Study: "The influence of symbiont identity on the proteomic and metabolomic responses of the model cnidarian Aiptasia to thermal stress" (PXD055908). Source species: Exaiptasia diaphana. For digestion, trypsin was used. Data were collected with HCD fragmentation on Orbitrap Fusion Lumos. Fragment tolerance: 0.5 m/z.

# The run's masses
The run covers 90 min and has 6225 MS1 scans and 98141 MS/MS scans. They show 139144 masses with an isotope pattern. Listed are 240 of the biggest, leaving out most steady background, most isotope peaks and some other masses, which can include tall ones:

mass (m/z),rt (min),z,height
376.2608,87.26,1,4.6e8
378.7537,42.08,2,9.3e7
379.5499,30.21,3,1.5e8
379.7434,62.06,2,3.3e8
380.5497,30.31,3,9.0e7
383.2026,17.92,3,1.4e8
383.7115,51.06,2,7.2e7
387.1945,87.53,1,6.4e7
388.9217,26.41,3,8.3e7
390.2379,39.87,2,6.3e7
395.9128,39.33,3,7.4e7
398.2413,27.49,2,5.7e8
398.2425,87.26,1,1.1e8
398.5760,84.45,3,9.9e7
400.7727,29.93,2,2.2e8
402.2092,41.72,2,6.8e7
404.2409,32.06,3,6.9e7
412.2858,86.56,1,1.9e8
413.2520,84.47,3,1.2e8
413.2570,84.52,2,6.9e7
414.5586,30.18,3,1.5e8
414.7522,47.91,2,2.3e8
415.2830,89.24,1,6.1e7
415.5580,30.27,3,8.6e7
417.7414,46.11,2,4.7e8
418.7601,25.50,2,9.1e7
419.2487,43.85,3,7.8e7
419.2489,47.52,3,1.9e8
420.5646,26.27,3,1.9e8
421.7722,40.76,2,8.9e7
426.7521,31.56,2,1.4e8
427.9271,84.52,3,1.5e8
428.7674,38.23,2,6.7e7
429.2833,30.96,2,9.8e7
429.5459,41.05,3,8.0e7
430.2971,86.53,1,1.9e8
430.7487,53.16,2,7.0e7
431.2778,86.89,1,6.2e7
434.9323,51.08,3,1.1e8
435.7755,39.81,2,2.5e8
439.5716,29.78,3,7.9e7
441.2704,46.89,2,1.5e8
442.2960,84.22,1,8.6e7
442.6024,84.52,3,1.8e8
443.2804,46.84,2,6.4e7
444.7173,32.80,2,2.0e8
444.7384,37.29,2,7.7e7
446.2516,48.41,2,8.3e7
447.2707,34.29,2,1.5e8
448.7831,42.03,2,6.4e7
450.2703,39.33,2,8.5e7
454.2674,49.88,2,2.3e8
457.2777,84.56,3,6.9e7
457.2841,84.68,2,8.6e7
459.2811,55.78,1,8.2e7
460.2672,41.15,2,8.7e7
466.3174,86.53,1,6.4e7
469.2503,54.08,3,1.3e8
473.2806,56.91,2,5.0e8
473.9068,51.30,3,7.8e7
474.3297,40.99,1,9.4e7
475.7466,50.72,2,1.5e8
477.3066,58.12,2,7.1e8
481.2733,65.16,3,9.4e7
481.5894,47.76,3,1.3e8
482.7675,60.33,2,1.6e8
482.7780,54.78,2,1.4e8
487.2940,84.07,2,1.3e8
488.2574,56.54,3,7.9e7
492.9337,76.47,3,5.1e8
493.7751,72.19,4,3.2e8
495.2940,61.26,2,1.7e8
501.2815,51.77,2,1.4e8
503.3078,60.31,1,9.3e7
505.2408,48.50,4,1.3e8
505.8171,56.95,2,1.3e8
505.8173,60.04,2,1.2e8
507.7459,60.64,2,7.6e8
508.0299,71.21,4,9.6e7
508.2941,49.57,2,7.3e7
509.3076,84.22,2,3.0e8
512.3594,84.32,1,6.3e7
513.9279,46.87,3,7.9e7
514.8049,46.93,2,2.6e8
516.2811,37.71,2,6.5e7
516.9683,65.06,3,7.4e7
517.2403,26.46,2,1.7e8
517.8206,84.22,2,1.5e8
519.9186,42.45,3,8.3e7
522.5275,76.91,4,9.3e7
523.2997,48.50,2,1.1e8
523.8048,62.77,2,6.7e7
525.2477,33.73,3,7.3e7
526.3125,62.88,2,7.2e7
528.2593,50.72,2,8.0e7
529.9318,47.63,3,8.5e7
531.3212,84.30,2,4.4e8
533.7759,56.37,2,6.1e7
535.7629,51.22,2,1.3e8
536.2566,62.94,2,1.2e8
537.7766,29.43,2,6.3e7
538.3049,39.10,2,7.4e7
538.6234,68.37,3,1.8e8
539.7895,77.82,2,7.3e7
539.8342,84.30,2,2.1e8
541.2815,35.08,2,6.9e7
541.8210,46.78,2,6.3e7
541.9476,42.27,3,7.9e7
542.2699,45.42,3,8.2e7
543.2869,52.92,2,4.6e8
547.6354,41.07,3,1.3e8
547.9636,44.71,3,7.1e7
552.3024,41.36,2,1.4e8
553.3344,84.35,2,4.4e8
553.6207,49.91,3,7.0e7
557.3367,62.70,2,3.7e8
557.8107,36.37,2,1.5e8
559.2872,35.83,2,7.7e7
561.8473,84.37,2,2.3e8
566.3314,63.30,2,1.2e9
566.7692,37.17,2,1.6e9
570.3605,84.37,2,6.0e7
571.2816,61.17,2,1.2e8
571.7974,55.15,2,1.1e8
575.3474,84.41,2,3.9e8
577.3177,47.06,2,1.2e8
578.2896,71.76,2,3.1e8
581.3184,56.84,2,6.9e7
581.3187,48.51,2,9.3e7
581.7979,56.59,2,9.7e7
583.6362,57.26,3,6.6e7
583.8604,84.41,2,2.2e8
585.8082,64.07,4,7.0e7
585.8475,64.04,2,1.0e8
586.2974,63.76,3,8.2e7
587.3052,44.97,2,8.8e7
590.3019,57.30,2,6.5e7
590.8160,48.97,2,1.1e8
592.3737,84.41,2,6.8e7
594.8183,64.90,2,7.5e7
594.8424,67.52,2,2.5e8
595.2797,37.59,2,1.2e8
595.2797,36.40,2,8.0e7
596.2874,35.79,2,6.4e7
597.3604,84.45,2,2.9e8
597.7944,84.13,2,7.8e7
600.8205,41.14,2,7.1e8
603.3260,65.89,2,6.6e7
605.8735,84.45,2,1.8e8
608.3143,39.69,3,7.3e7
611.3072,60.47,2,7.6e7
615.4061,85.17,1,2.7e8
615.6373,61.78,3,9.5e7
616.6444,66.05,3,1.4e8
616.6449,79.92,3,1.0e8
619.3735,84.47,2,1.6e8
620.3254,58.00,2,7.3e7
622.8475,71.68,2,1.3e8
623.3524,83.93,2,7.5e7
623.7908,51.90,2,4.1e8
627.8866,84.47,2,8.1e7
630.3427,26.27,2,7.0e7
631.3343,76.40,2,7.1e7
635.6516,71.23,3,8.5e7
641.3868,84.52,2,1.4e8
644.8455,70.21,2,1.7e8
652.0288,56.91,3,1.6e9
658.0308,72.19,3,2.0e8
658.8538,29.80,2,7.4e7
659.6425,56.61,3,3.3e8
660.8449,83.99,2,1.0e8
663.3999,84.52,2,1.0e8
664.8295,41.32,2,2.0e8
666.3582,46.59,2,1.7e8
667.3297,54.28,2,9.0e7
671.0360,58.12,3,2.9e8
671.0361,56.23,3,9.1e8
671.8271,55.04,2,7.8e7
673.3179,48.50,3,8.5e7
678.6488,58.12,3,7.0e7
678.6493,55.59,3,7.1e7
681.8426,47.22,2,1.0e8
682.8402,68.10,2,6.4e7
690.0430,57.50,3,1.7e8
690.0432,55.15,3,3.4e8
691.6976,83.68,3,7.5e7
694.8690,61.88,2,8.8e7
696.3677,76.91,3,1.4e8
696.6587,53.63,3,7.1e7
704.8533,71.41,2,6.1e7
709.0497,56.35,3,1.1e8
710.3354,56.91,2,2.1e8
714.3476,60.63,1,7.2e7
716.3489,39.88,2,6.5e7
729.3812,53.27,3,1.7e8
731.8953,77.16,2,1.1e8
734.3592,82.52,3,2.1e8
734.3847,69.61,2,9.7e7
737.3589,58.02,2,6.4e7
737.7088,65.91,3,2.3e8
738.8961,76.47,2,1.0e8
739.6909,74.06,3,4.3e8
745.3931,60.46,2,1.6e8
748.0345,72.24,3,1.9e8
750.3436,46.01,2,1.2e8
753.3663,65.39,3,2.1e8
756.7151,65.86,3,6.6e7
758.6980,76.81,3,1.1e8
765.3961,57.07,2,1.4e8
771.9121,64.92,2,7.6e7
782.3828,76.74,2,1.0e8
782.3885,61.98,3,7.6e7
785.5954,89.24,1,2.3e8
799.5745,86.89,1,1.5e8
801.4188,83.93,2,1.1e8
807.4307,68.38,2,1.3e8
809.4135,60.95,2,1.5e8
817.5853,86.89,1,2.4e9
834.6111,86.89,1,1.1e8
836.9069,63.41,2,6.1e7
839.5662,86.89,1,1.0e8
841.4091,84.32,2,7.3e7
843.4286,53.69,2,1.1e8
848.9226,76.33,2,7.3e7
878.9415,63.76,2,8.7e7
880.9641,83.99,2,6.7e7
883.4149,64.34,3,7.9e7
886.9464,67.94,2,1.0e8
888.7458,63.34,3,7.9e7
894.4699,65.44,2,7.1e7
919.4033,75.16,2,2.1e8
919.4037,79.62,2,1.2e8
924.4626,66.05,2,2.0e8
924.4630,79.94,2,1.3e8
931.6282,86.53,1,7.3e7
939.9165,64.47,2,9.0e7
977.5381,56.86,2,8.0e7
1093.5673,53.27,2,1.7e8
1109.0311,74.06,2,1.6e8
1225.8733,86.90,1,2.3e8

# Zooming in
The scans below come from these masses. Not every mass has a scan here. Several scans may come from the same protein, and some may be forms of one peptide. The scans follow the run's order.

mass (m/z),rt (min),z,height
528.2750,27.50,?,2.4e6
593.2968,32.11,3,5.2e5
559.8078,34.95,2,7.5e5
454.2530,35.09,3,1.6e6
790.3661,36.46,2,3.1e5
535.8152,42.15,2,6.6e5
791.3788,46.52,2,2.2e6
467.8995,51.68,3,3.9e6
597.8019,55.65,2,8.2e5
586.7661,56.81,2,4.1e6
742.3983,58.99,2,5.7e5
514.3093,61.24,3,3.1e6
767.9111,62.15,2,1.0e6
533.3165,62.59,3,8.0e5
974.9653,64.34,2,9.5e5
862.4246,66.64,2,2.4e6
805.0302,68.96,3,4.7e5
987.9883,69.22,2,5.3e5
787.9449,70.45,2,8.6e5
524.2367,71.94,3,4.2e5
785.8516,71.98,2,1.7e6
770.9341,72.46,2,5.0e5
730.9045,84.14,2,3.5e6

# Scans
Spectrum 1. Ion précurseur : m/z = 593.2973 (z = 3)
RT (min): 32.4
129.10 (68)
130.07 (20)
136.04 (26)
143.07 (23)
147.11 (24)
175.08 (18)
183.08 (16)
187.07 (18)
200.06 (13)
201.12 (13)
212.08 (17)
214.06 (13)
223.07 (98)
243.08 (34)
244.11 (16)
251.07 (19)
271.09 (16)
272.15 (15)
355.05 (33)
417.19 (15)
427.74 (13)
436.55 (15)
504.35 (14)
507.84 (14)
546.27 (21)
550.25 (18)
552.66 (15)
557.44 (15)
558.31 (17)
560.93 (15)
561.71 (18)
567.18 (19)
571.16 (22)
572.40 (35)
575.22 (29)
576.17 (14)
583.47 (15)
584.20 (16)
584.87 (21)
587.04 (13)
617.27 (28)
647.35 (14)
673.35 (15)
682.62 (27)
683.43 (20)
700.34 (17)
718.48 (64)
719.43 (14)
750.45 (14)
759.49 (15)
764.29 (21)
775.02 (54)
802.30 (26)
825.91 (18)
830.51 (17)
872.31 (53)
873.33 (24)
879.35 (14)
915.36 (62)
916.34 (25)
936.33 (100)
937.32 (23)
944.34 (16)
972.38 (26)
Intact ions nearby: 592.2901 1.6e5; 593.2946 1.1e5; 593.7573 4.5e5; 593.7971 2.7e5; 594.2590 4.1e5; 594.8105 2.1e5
Annotation: none made
Match: none found

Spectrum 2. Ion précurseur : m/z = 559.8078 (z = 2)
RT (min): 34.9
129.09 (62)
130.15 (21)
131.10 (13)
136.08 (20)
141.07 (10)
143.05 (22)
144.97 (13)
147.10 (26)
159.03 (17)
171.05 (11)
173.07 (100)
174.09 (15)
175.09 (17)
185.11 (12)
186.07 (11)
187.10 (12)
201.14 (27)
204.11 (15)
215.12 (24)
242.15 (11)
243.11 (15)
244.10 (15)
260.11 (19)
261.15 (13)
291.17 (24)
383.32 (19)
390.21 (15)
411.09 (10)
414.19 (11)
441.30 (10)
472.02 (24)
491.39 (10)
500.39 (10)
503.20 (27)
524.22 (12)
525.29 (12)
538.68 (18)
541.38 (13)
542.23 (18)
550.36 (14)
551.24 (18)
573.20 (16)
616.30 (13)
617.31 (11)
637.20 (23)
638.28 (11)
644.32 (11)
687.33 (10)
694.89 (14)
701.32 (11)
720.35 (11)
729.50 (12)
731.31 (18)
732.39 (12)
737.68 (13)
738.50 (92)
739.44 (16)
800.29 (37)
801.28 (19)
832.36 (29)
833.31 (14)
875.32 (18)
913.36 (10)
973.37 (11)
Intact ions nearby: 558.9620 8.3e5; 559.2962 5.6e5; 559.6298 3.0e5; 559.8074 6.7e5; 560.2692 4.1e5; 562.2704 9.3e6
Annotation: {"147.10": "y1 +K", "204.11": "y2 +G", "291.17": "y3 +S", "390.21": "y4 +V", "731.31": "y7 +DIL", "832.36": "y8 +T", "159.03": "b2 +TG", "129.09": "y1-H2O", "187.10": "y2-NH3", "141.07": "b2-H2O", "503.20": "b5 or y5", "616.30": "b6 or y6", "833.31": "y8 isotope"}
Match: TGQTDILVSGK - confident, 99%
Protein: receptor protein-tyrosine kinase (A0A913YR42)

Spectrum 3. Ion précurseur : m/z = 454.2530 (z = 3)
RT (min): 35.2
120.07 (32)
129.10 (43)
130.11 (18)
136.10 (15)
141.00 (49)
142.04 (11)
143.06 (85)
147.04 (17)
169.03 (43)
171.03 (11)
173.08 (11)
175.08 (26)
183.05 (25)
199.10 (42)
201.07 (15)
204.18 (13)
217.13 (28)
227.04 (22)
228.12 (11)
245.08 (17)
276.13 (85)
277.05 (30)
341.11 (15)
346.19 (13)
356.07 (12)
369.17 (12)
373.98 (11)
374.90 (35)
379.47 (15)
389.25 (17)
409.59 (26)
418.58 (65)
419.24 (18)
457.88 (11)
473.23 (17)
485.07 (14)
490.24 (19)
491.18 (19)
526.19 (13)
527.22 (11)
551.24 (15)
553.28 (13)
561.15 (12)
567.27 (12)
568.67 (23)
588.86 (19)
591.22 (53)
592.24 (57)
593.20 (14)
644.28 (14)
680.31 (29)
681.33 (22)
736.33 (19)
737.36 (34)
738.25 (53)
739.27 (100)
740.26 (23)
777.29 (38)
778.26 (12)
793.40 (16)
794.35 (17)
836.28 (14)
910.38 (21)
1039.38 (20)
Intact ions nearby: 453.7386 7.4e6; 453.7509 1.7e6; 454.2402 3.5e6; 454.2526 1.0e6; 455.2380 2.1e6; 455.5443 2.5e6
Annotation: none made
Match: unassigned

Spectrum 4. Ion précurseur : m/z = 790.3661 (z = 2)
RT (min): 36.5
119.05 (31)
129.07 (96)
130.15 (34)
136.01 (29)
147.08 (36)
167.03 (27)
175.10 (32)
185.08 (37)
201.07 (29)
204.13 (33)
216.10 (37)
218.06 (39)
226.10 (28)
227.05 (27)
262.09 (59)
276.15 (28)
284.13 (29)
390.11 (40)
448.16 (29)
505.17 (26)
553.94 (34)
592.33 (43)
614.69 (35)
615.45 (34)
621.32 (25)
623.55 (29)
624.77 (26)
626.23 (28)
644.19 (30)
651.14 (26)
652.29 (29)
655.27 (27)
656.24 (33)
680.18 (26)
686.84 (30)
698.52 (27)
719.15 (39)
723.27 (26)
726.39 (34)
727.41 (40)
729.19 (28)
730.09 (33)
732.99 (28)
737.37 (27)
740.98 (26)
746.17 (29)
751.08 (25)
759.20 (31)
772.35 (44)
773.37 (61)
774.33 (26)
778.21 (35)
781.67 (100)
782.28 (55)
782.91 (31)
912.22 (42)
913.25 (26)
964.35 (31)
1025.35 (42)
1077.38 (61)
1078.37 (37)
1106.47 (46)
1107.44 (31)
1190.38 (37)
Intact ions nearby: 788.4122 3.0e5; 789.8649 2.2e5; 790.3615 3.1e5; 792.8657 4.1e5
Annotation: {"147.08": "y1 +K", "218.06": "y2 +A", "448.16": "y4 +TE", "505.17": "y5 +G", "592.33": "y6 +S", "778.21": "y7 +W", "1077.38": "y10 +NGQ", "1190.38": "y11 +I", "262.09": "b2 +TC[Carbamidomethyl]", "390.11": "b3 +Q", "129.07": "y1-H2O", "201.07": "y2-NH3", "656.24": "b6-H2O", "781.67": "prec-H2O²⁺", "1078.37": "y10 isotope"}
Match: TC[Carbamidomethyl]QINGQWSGTEAK - confident, 99%
Protein: Sushi, von Willebrand factor type A, EGF and pentraxin domain-containing protein 1-like (A0A913XUJ7)

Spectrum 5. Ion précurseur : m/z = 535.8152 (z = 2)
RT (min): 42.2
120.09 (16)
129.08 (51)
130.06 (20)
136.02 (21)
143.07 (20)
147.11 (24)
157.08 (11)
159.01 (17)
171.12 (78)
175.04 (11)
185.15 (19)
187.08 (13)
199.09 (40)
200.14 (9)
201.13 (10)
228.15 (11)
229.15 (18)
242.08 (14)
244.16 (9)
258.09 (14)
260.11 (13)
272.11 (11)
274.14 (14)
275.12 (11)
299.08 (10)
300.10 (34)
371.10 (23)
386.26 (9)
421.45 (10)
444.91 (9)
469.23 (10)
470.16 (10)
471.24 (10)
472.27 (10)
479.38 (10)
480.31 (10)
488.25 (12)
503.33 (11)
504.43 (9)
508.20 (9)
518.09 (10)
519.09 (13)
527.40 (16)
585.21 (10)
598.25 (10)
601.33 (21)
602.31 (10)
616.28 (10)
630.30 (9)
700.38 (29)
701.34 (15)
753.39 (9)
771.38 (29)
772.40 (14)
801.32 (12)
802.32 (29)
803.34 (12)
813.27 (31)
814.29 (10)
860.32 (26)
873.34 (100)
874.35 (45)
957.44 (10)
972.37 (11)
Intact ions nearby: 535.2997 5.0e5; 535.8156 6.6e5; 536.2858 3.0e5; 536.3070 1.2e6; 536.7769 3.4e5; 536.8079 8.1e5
Annotation: {"147.11": "y1 +K", "275.12": "y2 +K", "488.25": "y4 +NV", "601.33": "y5 +L", "700.38": "y6 +V", "771.38": "y7 +A", "386.26": "y7²⁺", "957.44": "y9 +DA", "479.38": "y9²⁺", "229.15": "b2 +[Acetyl]-AD", "300.10": "b3 +A", "371.10": "b4 +A", "470.16": "b5 +V", "129.08": "y1-H2O", "258.09": "y2-NH3", "201.13": "a2", "272.11": "a3", "602.31": "y5 isotope", "701.34": "y6 isotope", "772.40": "y7 isotope"}
Match: [Acetyl]-ADAAVLNVKK - confident, 99%
Protein: SAP domain-containing protein (A0A913WPR3)

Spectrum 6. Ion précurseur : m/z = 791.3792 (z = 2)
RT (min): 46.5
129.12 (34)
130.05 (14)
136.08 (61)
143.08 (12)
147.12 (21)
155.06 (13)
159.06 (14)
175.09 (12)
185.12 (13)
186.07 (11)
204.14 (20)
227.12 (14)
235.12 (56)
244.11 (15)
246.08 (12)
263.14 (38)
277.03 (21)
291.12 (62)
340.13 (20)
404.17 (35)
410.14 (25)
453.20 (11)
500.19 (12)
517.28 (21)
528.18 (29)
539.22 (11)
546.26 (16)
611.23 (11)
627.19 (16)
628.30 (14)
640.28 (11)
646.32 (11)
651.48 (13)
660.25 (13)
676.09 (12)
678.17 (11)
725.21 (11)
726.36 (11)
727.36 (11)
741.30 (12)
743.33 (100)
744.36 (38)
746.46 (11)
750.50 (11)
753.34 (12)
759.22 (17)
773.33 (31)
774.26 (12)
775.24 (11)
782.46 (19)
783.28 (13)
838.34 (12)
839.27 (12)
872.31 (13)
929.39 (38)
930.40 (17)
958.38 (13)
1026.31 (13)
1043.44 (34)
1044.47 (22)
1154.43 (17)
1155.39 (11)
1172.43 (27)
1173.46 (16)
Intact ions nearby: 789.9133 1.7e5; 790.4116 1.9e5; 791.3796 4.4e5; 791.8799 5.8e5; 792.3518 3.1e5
Annotation: {"147.12": "y1 +K", "204.14": "y2 +G", "291.12": "y3 +S", "404.17": "y4 +I", "517.28": "y5 +L", "646.32": "y6 +E", "743.33": "y7 +P", "872.31": "y8 +E", "929.39": "y9 +G", "1043.44": "y10 +N", "1172.43": "y11 +E", "660.25": "y12²⁺ +M[Oxidation]", "263.14": "b2 +YV", "410.14": "b3 +M[Oxidation]", "539.22": "b4 +E", "839.27": "b7 +NGE", "129.12": "y1-H2O", "500.19": "y5-NH3", "235.12": "a2", "782.46": "prec-H2O²⁺", "744.36": "y7 isotope", "930.40": "y9 isotope", "1044.47": "y10 isotope", "1173.46": "y11 isotope"}
Match: YVM[Oxidation]ENGEPELISGK - confident, 99%
Protein: Xylose isomerase (A0A913Y744)

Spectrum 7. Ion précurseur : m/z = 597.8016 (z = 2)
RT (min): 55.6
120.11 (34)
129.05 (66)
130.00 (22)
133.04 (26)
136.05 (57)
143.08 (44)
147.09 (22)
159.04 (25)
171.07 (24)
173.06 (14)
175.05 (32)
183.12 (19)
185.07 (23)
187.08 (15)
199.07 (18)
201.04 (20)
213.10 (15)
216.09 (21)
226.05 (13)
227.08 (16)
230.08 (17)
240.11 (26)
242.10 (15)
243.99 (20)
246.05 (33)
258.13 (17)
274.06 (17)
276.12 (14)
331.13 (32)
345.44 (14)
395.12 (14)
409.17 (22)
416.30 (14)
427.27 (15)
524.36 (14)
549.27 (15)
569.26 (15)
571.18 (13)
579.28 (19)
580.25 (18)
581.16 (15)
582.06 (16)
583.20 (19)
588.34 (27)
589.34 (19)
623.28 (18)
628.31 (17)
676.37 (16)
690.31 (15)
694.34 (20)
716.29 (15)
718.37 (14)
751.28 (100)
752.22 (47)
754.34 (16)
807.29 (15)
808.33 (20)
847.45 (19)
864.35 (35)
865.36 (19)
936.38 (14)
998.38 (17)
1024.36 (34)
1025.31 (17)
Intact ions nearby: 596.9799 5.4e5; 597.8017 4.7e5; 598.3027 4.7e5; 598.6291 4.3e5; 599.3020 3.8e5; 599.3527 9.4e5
Annotation: {"175.05": "y1 +R", "409.17": "y3 +SF", "623.28": "y5 +VD", "694.34": "y6 +A", "751.28": "y7 +G", "864.35": "y8 +I", "1024.36": "y9 +C[Carbamidomethyl]", "171.07": "b2 +AV", "331.13": "b3 +C[Carbamidomethyl]", "143.08": "a2", "120.11": "immonium F", "752.22": "y7 isotope", "865.36": "y8 isotope", "1025.31": "y9 isotope"}
Match: AVC[Carbamidomethyl]IGAVDSFR - confident, 99%
Protein: Sushi, von Willebrand factor type A, EGF and pentraxin domain-containing protein 1-like (A0A913XUJ7)

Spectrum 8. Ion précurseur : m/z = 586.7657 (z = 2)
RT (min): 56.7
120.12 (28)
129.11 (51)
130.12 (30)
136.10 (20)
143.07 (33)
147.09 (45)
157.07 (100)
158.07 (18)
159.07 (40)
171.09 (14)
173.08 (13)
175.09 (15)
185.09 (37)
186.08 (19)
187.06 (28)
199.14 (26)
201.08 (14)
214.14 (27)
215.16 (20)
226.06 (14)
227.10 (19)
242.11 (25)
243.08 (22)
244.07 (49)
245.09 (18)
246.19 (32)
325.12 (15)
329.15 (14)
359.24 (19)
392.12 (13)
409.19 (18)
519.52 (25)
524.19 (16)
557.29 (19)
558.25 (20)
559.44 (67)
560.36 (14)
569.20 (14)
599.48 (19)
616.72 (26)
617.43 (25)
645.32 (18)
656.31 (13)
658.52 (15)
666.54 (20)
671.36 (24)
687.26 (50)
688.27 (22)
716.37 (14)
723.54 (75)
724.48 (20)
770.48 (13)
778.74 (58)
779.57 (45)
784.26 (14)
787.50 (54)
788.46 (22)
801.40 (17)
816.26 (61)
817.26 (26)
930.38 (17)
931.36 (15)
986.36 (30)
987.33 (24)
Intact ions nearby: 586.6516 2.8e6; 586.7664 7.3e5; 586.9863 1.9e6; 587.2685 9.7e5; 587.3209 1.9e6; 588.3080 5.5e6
Annotation: {"175.09": "y1 +R", "409.19": "y3 +FS", "524.19": "y4 +D", "687.26": "y5 +Y", "816.26": "y6 +E", "986.36": "y8 +GL", "187.06": "b2 +DA", "244.07": "b3 +G", "157.07": "y1-H2O", "392.12": "y3-NH3", "226.06": "b3-H2O", "159.07": "a2", "329.15": "a4", "120.12": "immonium F", "136.10": "immonium Y", "688.27": "y5 isotope", "817.26": "y6 isotope"}
Match: DAGLEYDFSR - confident, 99%
Protein: MRH domain-containing protein (A0A913YET9)

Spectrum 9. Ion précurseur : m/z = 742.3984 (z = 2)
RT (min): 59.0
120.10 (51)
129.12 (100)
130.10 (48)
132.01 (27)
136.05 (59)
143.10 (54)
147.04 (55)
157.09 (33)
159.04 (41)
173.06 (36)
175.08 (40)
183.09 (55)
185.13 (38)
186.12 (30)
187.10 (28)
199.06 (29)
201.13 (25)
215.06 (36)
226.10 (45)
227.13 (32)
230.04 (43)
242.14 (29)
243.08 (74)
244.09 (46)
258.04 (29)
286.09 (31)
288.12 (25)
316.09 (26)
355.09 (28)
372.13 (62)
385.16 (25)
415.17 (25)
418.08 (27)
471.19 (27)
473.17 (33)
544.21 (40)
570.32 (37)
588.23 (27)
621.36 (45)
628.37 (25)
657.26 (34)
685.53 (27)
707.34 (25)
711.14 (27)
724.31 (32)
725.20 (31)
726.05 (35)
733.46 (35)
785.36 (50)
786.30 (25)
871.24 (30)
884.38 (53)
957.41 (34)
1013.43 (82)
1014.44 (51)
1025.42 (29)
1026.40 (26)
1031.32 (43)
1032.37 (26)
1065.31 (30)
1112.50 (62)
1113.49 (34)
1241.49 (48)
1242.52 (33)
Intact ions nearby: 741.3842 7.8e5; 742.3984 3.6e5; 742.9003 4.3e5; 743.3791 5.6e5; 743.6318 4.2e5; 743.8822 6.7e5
Annotation: {"175.08": "y1 +R", "473.17": "y5", "544.21": "y6 +A", "657.26": "y7 +L", "785.36": "y8 +Q", "884.38": "y9 +V", "1013.43": "y10 +E", "1112.50": "y11 +V", "1241.49": "y12 +E", "621.36": "y12²⁺", "685.53": "y13²⁺ +Q", "243.08": "b2 +NQ", "372.13": "b3 +E", "471.19": "b4 +V", "157.09": "y1-H2O", "355.09": "b3-NH3", "215.06": "a2", "733.46": "prec-H2O²⁺", "786.30": "y8 isotope", "1014.44": "y10 isotope", "1113.49": "y11 isotope", "1242.52": "y12 isotope"}
Match: NQEVEVQLAGLGAR - confident, 99%
Protein: Aminomethyltransferase (A0A913XND2)

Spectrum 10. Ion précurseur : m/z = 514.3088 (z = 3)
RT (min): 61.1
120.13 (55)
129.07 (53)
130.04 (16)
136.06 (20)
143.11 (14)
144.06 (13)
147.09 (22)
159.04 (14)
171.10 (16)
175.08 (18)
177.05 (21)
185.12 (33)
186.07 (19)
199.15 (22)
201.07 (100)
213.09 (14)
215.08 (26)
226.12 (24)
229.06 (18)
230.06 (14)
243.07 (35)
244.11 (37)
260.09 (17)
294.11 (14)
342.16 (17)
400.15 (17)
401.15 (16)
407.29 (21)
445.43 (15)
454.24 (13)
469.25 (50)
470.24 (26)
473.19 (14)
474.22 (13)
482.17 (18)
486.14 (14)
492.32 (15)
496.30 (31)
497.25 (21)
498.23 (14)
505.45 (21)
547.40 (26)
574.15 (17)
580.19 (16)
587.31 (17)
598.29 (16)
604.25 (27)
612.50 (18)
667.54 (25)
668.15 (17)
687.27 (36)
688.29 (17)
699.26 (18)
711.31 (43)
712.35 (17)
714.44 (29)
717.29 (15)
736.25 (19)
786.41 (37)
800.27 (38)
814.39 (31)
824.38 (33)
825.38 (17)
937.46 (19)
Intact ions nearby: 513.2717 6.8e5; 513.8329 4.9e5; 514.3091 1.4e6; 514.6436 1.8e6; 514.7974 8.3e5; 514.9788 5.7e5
Annotation: {"147.09": "y1 +K", "244.11": "y2 +P", "469.25": "y4 +PK", "598.29": "y5 +E", "711.31": "y6 +I", "824.38": "y7 +L", "937.46": "y8 +L", "612.50": "y11²⁺ +TGQ", "714.44": "y13²⁺ +GF", "171.10": "b2 +IG", "604.25": "b6", "717.29": "b7 +L", "129.07": "y1-H2O", "226.12": "y2-H2O", "143.11": "a2", "120.13": "immonium F", "712.35": "y6 isotope", "825.38": "y7 isotope"}
Match: IGFTGQLLIEPKPK - confident, 99%
Protein: Xylose isomerase (A0A913Y744)

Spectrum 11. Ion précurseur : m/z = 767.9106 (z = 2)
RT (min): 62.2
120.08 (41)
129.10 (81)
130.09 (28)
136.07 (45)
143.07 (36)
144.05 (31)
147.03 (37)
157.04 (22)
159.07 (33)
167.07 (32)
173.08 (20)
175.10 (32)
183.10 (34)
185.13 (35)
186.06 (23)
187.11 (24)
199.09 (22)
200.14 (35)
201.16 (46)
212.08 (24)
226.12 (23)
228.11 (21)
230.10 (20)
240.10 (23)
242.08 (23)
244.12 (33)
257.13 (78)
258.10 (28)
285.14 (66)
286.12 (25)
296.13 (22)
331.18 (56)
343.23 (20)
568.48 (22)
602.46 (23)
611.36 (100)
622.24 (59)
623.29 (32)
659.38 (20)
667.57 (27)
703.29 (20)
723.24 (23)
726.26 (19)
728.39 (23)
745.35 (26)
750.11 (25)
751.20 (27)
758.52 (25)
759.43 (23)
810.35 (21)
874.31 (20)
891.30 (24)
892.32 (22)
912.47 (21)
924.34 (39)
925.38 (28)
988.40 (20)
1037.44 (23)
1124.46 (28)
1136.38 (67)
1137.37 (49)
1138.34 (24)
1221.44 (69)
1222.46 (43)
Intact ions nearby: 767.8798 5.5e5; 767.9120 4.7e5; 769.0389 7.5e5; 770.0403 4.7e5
Annotation: {"147.03": "y1 +K", "331.18": "y3 +PS", "622.24": "y5 +YQ", "723.24": "y6 +T", "810.35": "y7 +S", "924.34": "y8 +N", "1037.44": "y9 +L", "1124.46": "y10 +S", "1221.44": "y11 +P", "201.16": "b2 +IS", "129.10": "y1-H2O", "183.10": "b2-H2O", "296.13": "b3-H2O", "173.08": "a2", "611.36": "b6 or y11²⁺", "136.07": "immonium Y", "623.29": "y5 isotope", "925.38": "y8 isotope", "1222.46": "y11 isotope"}
Match: ISIPSLNSTYQPSK - confident, 98%
Protein: Uncharacterized protein (A0A913XRT0)

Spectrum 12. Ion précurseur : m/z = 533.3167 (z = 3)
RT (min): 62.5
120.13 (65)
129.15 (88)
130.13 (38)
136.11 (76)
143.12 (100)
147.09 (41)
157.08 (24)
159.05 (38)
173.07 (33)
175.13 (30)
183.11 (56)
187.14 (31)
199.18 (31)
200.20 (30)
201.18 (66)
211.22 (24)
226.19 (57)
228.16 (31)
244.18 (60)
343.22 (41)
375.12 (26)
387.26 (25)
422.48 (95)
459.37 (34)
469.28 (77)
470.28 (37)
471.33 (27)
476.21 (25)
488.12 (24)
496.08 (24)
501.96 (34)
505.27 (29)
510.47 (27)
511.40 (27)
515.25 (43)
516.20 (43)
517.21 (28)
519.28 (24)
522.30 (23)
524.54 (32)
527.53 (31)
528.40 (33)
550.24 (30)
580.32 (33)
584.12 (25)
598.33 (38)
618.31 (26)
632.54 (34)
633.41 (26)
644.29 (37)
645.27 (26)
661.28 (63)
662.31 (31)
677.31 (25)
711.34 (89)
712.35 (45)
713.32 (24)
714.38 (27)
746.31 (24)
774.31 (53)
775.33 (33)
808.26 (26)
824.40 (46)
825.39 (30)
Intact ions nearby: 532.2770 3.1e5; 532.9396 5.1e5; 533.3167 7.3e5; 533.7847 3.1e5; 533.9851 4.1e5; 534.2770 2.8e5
Relative to scan 10, this peptide measures about 57.02 Da heavier. Shared peaks include that scan's y1, y2, y4, y5, y6, y7 and y13²⁺. Moved by the same mass: that scan's b2 to 228.16, b6 to 661.28, b7 to 774.31.
Annotation: {"147.09": "y1 +K", "244.18": "y2 +P", "469.28": "y4 +PK", "598.33": "y5 +E", "711.34": "y6 +I", "824.40": "y7 +L", "714.38": "y13²⁺", "228.16": "b2 +[Carbamidomethyl]-IG", "375.12": "b3 +F", "476.21": "b4 +T", "661.28": "b6 +GQ", "774.31": "b7 +L", "515.25": "b5-H2O", "143.12": "a1", "505.27": "a5", "527.53": "prec-H2O³⁺", "120.13": "immonium F", "662.31": "b6 isotope", "712.35": "y6 isotope", "775.33": "b7 isotope", "825.39": "y7 isotope"}
Match: [Carbamidomethyl]-IGFTGQLLIEPKPK - probable, 90%
Protein: Xylose isomerase (A0A913Y744)

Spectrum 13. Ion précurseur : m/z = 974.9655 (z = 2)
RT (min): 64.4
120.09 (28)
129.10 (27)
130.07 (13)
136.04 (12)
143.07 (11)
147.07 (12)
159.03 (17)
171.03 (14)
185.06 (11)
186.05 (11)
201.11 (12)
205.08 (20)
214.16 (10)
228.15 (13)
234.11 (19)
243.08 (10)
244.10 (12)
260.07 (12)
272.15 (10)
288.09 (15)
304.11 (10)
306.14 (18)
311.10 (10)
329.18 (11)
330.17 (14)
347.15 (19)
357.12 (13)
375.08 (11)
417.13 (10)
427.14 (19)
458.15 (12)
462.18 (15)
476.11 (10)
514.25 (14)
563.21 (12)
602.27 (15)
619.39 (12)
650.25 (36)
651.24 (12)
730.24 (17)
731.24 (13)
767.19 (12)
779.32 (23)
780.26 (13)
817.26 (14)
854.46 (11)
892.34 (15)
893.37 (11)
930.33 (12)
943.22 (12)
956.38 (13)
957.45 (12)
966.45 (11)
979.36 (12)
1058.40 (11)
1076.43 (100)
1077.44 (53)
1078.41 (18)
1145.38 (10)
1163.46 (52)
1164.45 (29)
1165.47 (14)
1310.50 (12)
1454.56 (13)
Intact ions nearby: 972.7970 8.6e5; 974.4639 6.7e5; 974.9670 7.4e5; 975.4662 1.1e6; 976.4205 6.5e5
Annotation: {"147.07": "y1 +K", "234.11": "y2 +S", "347.15": "y3 +L", "462.18": "y4 +D", "563.21": "y5 +T", "650.25": "y6 +S", "779.32": "y7 +E", "892.34": "y8 +L", "979.36": "y9 +S", "1076.43": "y10 +P", "1163.46": "y11 +S", "1310.50": "y12 +F", "1454.56": "y14 +GS", "205.08": "b2 +FG", "306.14": "b3 +T", "129.10": "y1-H2O", "329.18": "y3-H2O", "330.17": "y3-NH3", "288.09": "b3-H2O", "375.08": "b4-H2O", "476.11": "b5-H2O", "767.19": "b8-H2O", "651.24": "y6 isotope", "780.26": "y7 isotope", "1077.44": "y10 isotope", "1164.45": "y11 isotope"}
Match: FGTSTGSFSPSLESTDLSK at M+1 - confident, 99%
Protein: SAP domain-containing protein (A0A913WPR3)

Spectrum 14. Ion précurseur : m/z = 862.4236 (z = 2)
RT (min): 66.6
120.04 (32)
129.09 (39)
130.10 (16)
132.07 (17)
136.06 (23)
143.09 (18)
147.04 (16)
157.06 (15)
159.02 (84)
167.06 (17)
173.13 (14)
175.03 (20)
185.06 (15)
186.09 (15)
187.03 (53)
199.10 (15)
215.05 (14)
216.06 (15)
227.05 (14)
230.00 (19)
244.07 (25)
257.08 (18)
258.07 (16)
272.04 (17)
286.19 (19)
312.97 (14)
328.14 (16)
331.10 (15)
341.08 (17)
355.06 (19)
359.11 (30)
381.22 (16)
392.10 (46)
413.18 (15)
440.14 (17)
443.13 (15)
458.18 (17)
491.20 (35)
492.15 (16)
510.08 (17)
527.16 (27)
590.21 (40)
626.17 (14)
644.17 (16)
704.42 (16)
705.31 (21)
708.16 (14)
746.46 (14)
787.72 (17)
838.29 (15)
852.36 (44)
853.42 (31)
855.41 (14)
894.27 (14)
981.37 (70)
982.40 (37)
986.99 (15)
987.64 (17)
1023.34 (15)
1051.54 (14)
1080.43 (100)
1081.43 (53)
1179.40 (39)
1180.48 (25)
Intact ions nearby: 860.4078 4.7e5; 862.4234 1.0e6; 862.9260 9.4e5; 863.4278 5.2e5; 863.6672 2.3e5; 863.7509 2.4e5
Annotation: {"147.04": "y1 +K", "392.10": "y4 +SGT", "491.20": "y5 +V", "590.21": "y6 +V", "705.31": "y7 +D", "852.36": "y8 +F", "981.37": "y9 +E", "1080.43": "y10 +V", "1179.40": "y11 +V", "187.03": "b2 +SV", "244.07": "b3 +G", "359.11": "b4 +D", "644.17": "b7 +GEV", "129.09": "y1-H2O", "341.08": "b4-H2O", "527.16": "b6-H2O", "626.17": "b7-H2O", "159.02": "a2", "216.06": "a3", "331.10": "a4", "120.04": "immonium F", "982.40": "y9 isotope", "1081.43": "y10 isotope", "1180.48": "y11 isotope"}
Match: SVGDGEVVEFDVVSGTK - confident, 99%
Protein: CSD domain-containing protein (A0A913XFC3)

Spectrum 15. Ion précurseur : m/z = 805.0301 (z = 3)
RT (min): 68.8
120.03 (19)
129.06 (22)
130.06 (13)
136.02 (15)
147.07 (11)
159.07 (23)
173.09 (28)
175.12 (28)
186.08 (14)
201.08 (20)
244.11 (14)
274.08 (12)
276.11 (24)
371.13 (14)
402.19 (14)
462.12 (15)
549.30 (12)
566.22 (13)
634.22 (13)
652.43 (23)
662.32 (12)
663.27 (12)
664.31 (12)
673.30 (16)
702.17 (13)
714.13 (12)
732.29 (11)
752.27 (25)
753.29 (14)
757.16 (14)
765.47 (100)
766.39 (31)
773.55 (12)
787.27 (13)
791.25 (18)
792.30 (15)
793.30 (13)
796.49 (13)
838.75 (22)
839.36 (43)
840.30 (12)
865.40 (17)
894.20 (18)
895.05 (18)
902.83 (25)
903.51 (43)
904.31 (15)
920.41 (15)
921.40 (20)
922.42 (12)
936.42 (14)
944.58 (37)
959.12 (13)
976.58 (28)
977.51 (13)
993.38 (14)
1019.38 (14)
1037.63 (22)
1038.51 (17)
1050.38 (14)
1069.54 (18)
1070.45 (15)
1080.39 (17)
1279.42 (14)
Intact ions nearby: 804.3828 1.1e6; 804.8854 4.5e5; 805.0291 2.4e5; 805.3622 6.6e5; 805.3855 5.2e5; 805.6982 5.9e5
Annotation: {"175.12": "y1 +R", "1019.38": "y9", "652.43": "y11²⁺ +QR", "765.47": "y13²⁺ +PE", "839.36": "y14²⁺ +F", "902.83": "y15²⁺ +Q", "976.58": "y16²⁺ +M[Oxidation]", "1069.54": "y17²⁺ +W", "276.11": "b2 +DC[Carbamidomethyl]", "462.12": "b3 +W", "120.03": "immonium F", "159.07": "immonium W"}
Match: DC[Carbamidomethyl]WM[Oxidation]QFPEQRPEFSAIAER - confident, 99%
Protein: receptor protein-tyrosine kinase (A0A913YR42)

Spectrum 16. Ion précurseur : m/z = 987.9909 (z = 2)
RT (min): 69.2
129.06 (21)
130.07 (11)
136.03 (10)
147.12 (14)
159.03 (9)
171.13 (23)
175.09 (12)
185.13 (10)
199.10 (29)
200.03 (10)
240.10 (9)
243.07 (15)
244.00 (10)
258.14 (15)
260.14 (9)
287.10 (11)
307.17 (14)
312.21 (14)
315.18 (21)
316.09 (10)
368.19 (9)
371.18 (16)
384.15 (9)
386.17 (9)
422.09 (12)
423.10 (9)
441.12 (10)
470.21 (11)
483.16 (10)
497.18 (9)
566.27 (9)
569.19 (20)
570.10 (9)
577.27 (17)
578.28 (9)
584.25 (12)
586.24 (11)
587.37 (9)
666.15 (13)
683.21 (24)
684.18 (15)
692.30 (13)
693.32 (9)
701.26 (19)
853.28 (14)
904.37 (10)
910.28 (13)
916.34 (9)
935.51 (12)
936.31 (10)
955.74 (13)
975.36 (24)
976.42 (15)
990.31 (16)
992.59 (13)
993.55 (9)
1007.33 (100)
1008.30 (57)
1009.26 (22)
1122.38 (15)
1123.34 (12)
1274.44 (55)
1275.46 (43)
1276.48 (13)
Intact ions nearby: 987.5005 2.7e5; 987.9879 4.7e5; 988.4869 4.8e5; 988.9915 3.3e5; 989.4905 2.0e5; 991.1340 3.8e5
Annotation: {"147.12": "y1 +K", "307.17": "y2 +C[Carbamidomethyl]", "422.09": "y3 +D", "910.28": "y8", "1007.33": "y9 +P", "199.10": "b2 +VV", "312.21": "b3 +I", "441.12": "b4 +E", "129.06": "y1-H2O", "990.31": "y9-NH3", "171.13": "a2", "569.19": "y4 or b5", "666.15": "b6-NH3 or y5-NH3", "683.21": "y5 or b6", "853.28": "y7 or b8", "1122.38": "y10 or b11", "1274.44": "b13-H2O or y12-H2O", "1008.30": "y9 isotope"}
Match: VVIEQNGLDPGGLNFDC[Carbamidomethyl]K - probable, 90%
Protein: Xylose isomerase (A0A913Y744)

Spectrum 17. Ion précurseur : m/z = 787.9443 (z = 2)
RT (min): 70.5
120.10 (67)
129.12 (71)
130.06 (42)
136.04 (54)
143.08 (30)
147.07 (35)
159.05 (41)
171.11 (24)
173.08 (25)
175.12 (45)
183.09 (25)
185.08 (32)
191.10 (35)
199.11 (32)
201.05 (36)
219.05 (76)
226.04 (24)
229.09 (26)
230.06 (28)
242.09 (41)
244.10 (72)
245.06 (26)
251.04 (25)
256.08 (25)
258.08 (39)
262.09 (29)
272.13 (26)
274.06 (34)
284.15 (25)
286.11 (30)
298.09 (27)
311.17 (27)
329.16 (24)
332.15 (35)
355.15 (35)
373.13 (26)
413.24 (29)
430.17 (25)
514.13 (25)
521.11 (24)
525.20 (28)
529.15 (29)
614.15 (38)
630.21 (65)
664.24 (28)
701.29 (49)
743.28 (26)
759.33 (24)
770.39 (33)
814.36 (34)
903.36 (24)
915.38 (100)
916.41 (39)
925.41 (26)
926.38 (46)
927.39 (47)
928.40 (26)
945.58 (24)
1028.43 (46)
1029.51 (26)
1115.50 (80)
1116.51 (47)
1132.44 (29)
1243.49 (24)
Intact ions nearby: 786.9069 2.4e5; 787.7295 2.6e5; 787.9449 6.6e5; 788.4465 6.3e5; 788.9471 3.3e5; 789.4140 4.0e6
Annotation: {"147.07": "y1 +K", "244.10": "y2 +P", "373.13": "y3 +E", "630.21": "y6 +GTV", "701.29": "y7 +A", "814.36": "y8 +L", "915.38": "y9 +T", "1028.43": "y10 +I", "1115.50": "y11 +S", "1243.49": "y12 +Q", "219.05": "b2 +AF", "332.15": "b3 +I", "945.58": "b9", "226.04": "y2-H2O", "201.05": "b2-H2O", "529.15": "b5-H2O", "743.28": "b7-H2O", "191.10": "a2", "120.10": "immonium F", "916.41": "y9 isotope", "1029.51": "y10 isotope", "1116.51": "y11 isotope"}
Match: AFIQSITLAGTVEPK - confident, 99%
Protein: MRH domain-containing protein (A0A913YET9)

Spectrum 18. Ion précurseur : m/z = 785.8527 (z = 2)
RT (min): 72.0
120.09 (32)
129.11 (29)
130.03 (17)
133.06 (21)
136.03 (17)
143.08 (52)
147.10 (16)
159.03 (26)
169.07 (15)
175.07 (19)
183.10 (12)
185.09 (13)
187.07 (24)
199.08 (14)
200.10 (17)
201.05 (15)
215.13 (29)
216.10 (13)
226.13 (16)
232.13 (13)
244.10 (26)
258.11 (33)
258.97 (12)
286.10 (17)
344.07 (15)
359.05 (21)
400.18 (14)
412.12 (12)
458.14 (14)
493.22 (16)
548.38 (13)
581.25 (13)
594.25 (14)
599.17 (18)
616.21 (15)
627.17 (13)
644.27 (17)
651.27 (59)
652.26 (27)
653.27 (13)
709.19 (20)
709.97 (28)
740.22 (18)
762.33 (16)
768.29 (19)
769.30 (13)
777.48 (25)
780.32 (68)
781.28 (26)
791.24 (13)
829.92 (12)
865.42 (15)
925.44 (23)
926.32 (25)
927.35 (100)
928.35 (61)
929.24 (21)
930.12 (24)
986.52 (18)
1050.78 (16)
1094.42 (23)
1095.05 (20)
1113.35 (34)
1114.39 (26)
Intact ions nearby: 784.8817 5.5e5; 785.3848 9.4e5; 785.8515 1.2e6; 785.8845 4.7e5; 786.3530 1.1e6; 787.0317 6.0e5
Annotation: {"175.07": "y1 +R", "232.13": "y2 +G", "493.22": "y4 +FN", "594.25": "y5 +T", "651.27": "y6 +G", "780.32": "y7 +E", "927.35": "y8 +F", "1113.35": "y9 +W", "215.13": "b2 +VD", "344.07": "b3 +E", "458.14": "b4 +N", "644.27": "b5 +W", "791.24": "b6 +F", "762.33": "y7-H2O", "627.17": "b5-NH3", "187.07": "a2", "616.21": "a5", "120.09": "immonium F", "159.03": "immonium W", "652.26": "y6 isotope", "781.28": "y7 isotope", "928.35": "y8 isotope", "1114.39": "y9 isotope"}
Match: VDENWFEGTFNGR - confident, 99%
Protein: Endophilin-A (A0A913XHA1)

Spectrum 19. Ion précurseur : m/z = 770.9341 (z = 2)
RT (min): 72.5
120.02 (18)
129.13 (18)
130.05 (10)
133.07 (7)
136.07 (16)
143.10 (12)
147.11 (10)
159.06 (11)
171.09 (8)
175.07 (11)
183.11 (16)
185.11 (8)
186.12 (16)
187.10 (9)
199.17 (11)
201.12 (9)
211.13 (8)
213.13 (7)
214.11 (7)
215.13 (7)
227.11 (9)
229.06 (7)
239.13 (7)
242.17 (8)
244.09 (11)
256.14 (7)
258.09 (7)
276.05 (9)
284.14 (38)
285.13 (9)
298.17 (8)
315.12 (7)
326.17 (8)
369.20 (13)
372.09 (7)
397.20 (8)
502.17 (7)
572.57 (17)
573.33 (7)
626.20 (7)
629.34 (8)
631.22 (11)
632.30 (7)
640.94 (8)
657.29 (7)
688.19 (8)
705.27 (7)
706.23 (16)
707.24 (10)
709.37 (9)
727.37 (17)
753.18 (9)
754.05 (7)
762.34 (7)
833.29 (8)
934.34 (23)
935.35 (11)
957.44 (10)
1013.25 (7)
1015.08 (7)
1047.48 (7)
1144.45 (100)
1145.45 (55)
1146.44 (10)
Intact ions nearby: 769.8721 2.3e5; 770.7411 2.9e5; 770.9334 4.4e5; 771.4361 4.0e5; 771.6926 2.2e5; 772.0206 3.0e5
Annotation: {"175.07": "y1 +R", "502.17": "y4 +VVE", "631.22": "y5 +E", "833.29": "y7 +SD", "934.34": "y8 +T", "1047.48": "y9 +I", "1144.45": "y10 +P", "629.34": "y11²⁺ +I", "171.09": "b2 +LG", "284.14": "b3 +L", "397.20": "b4 +I", "705.27": "y13-H2O²⁺", "143.10": "a2", "256.14": "a3", "369.20": "a4", "935.35": "y8 isotope", "1145.45": "y10 isotope"}
Match: LGLIPITSDEVVER - confident, 99%
Protein: DNA-directed RNA polymerase II subunit RPB3 (A0A913Y6R9)

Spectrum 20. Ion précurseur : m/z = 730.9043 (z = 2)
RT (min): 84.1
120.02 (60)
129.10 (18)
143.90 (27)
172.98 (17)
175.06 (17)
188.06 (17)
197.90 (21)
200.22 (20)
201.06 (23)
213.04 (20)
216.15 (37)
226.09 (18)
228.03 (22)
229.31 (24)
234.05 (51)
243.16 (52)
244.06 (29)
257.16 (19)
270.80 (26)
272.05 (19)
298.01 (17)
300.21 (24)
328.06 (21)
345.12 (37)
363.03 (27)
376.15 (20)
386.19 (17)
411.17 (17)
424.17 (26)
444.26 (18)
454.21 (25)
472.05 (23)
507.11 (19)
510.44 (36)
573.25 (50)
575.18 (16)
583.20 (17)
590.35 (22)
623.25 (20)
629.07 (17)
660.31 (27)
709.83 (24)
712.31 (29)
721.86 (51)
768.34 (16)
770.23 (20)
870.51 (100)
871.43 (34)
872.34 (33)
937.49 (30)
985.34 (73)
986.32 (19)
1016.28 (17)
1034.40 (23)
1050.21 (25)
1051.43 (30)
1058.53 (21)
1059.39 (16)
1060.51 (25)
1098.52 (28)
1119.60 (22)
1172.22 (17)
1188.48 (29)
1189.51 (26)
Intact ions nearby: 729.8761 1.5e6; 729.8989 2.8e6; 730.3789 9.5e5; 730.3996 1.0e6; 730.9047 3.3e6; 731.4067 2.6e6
Annotation: {"234.05": "y2 +SK", "660.31": "y6", "870.51": "y8 +PL", "623.25": "y11²⁺ +FLD", "216.15": "b2 +QS", "197.90": "b2-H2O", "573.25": "b5-H2O", "188.06": "a2", "345.12": "b3-H2O or y3-H2O", "363.03": "b3 or y3", "985.34": "y9 or b9", "1098.52": "y10 or b10", "721.86": "prec-H2O²⁺", "120.02": "immonium F", "871.43": "y8 isotope"}
Match: QSFLDPLALLESK - confident, 98%
Protein: Endophilin-A (A0A913XHA1)

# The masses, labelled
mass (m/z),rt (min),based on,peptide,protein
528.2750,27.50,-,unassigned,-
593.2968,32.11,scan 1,unassigned,-
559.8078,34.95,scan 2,TGQTDILVSGK,receptor protein-tyrosine kinase (A0A913YR42)
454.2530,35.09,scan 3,unassigned,-
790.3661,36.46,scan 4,TC[Carbamidomethyl]QINGQWSGTEAK,"Sushi, von Willebrand factor type A, EGF and pentraxin domain-containing protein 1-like (A0A913XUJ7)"
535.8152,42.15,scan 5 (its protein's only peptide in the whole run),[Acetyl]-ADAAVLNVKK,SAP domain-containing protein (A0A913WPR3) (rests on one peptide)
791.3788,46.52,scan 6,YVM[Oxidation]ENGEPELISGK,Xylose isomerase (A0A913Y744)
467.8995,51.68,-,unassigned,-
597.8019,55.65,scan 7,AVC[Carbamidomethyl]IGAVDSFR,"Sushi, von Willebrand factor type A, EGF and pentraxin domain-containing protein 1-like (A0A913XUJ7)"
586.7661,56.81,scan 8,DAGLEYDFSR,MRH domain-containing protein (A0A913YET9)
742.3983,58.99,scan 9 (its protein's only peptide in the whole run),NQEVEVQLAGLGAR,Aminomethyltransferase (A0A913XND2) (rests on one peptide)
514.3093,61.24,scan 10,IGFTGQLLIEPKPK,Xylose isomerase (A0A913Y744)
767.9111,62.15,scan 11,ISIPSLNSTYQPSK,Uncharacterized protein (A0A913XRT0)
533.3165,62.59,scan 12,[Carbamidomethyl]-IGFTGQLLIEPKPK,Xylose isomerase (A0A913Y744)
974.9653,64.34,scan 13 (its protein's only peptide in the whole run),FGTSTGSFSPSLESTDLSK at M+1,SAP domain-containing protein (A0A913WPR3) (rests on one peptide)
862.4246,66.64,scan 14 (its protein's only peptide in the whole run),SVGDGEVVEFDVVSGTK,CSD domain-containing protein (A0A913XFC3) (rests on one peptide)
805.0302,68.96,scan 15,DC[Carbamidomethyl]WM[Oxidation]QFPEQRPEFSAIAER,receptor protein-tyrosine kinase (A0A913YR42)
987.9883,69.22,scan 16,VVIEQNGLDPGGLNFDC[Carbamidomethyl]K,Xylose isomerase (A0A913Y744)
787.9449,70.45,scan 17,AFIQSITLAGTVEPK,MRH domain-containing protein (A0A913YET9)
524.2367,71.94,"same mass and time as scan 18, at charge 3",VDENWFEGTFNGR,Endophilin-A (A0A913XHA1)
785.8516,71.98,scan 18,VDENWFEGTFNGR,Endophilin-A (A0A913XHA1)
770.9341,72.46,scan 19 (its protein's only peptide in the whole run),LGLIPITSDEVVER,DNA-directed RNA polymerase II subunit RPB3 (A0A913Y6R9) (rests on one peptide)
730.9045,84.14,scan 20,QSFLDPLALLESK,Endophilin-A (A0A913XHA1)

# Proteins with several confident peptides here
- Scans 2 and 15: 2 peptides of receptor protein-tyrosine kinase (A0A913YR42). These scans cover residues 726-736 and 1152-1170 of its 1324 residues.
- Scans 4 and 7: 2 peptides of Sushi, von Willebrand factor type A, EGF and pentraxin domain-containing protein 1-like (A0A913XUJ7). These scans cover residues 459-472 and 1277-1287 of its 2638 residues.
- Scans 5 and 13: 2 peptides of SAP domain-containing protein (A0A913WPR3). These scans cover residues 2-11 and 157-175 of its 231 residues.
- Scans 6, 10, 12 and 16: 3 peptides of Xylose isomerase (A0A913Y744). These scans cover residues 243-256, 344-361 and 431-444 of its 456 residues.
- Scans 8 and 17: 2 peptides of MRH domain-containing protein (A0A913YET9). These scans cover residues 30-44 and 462-471 of its 778 residues.
- Scans 18 and 20: 2 peptides of Endophilin-A (A0A913XHA1). These scans cover residues 137-149 and 325-337 of its 349 residues.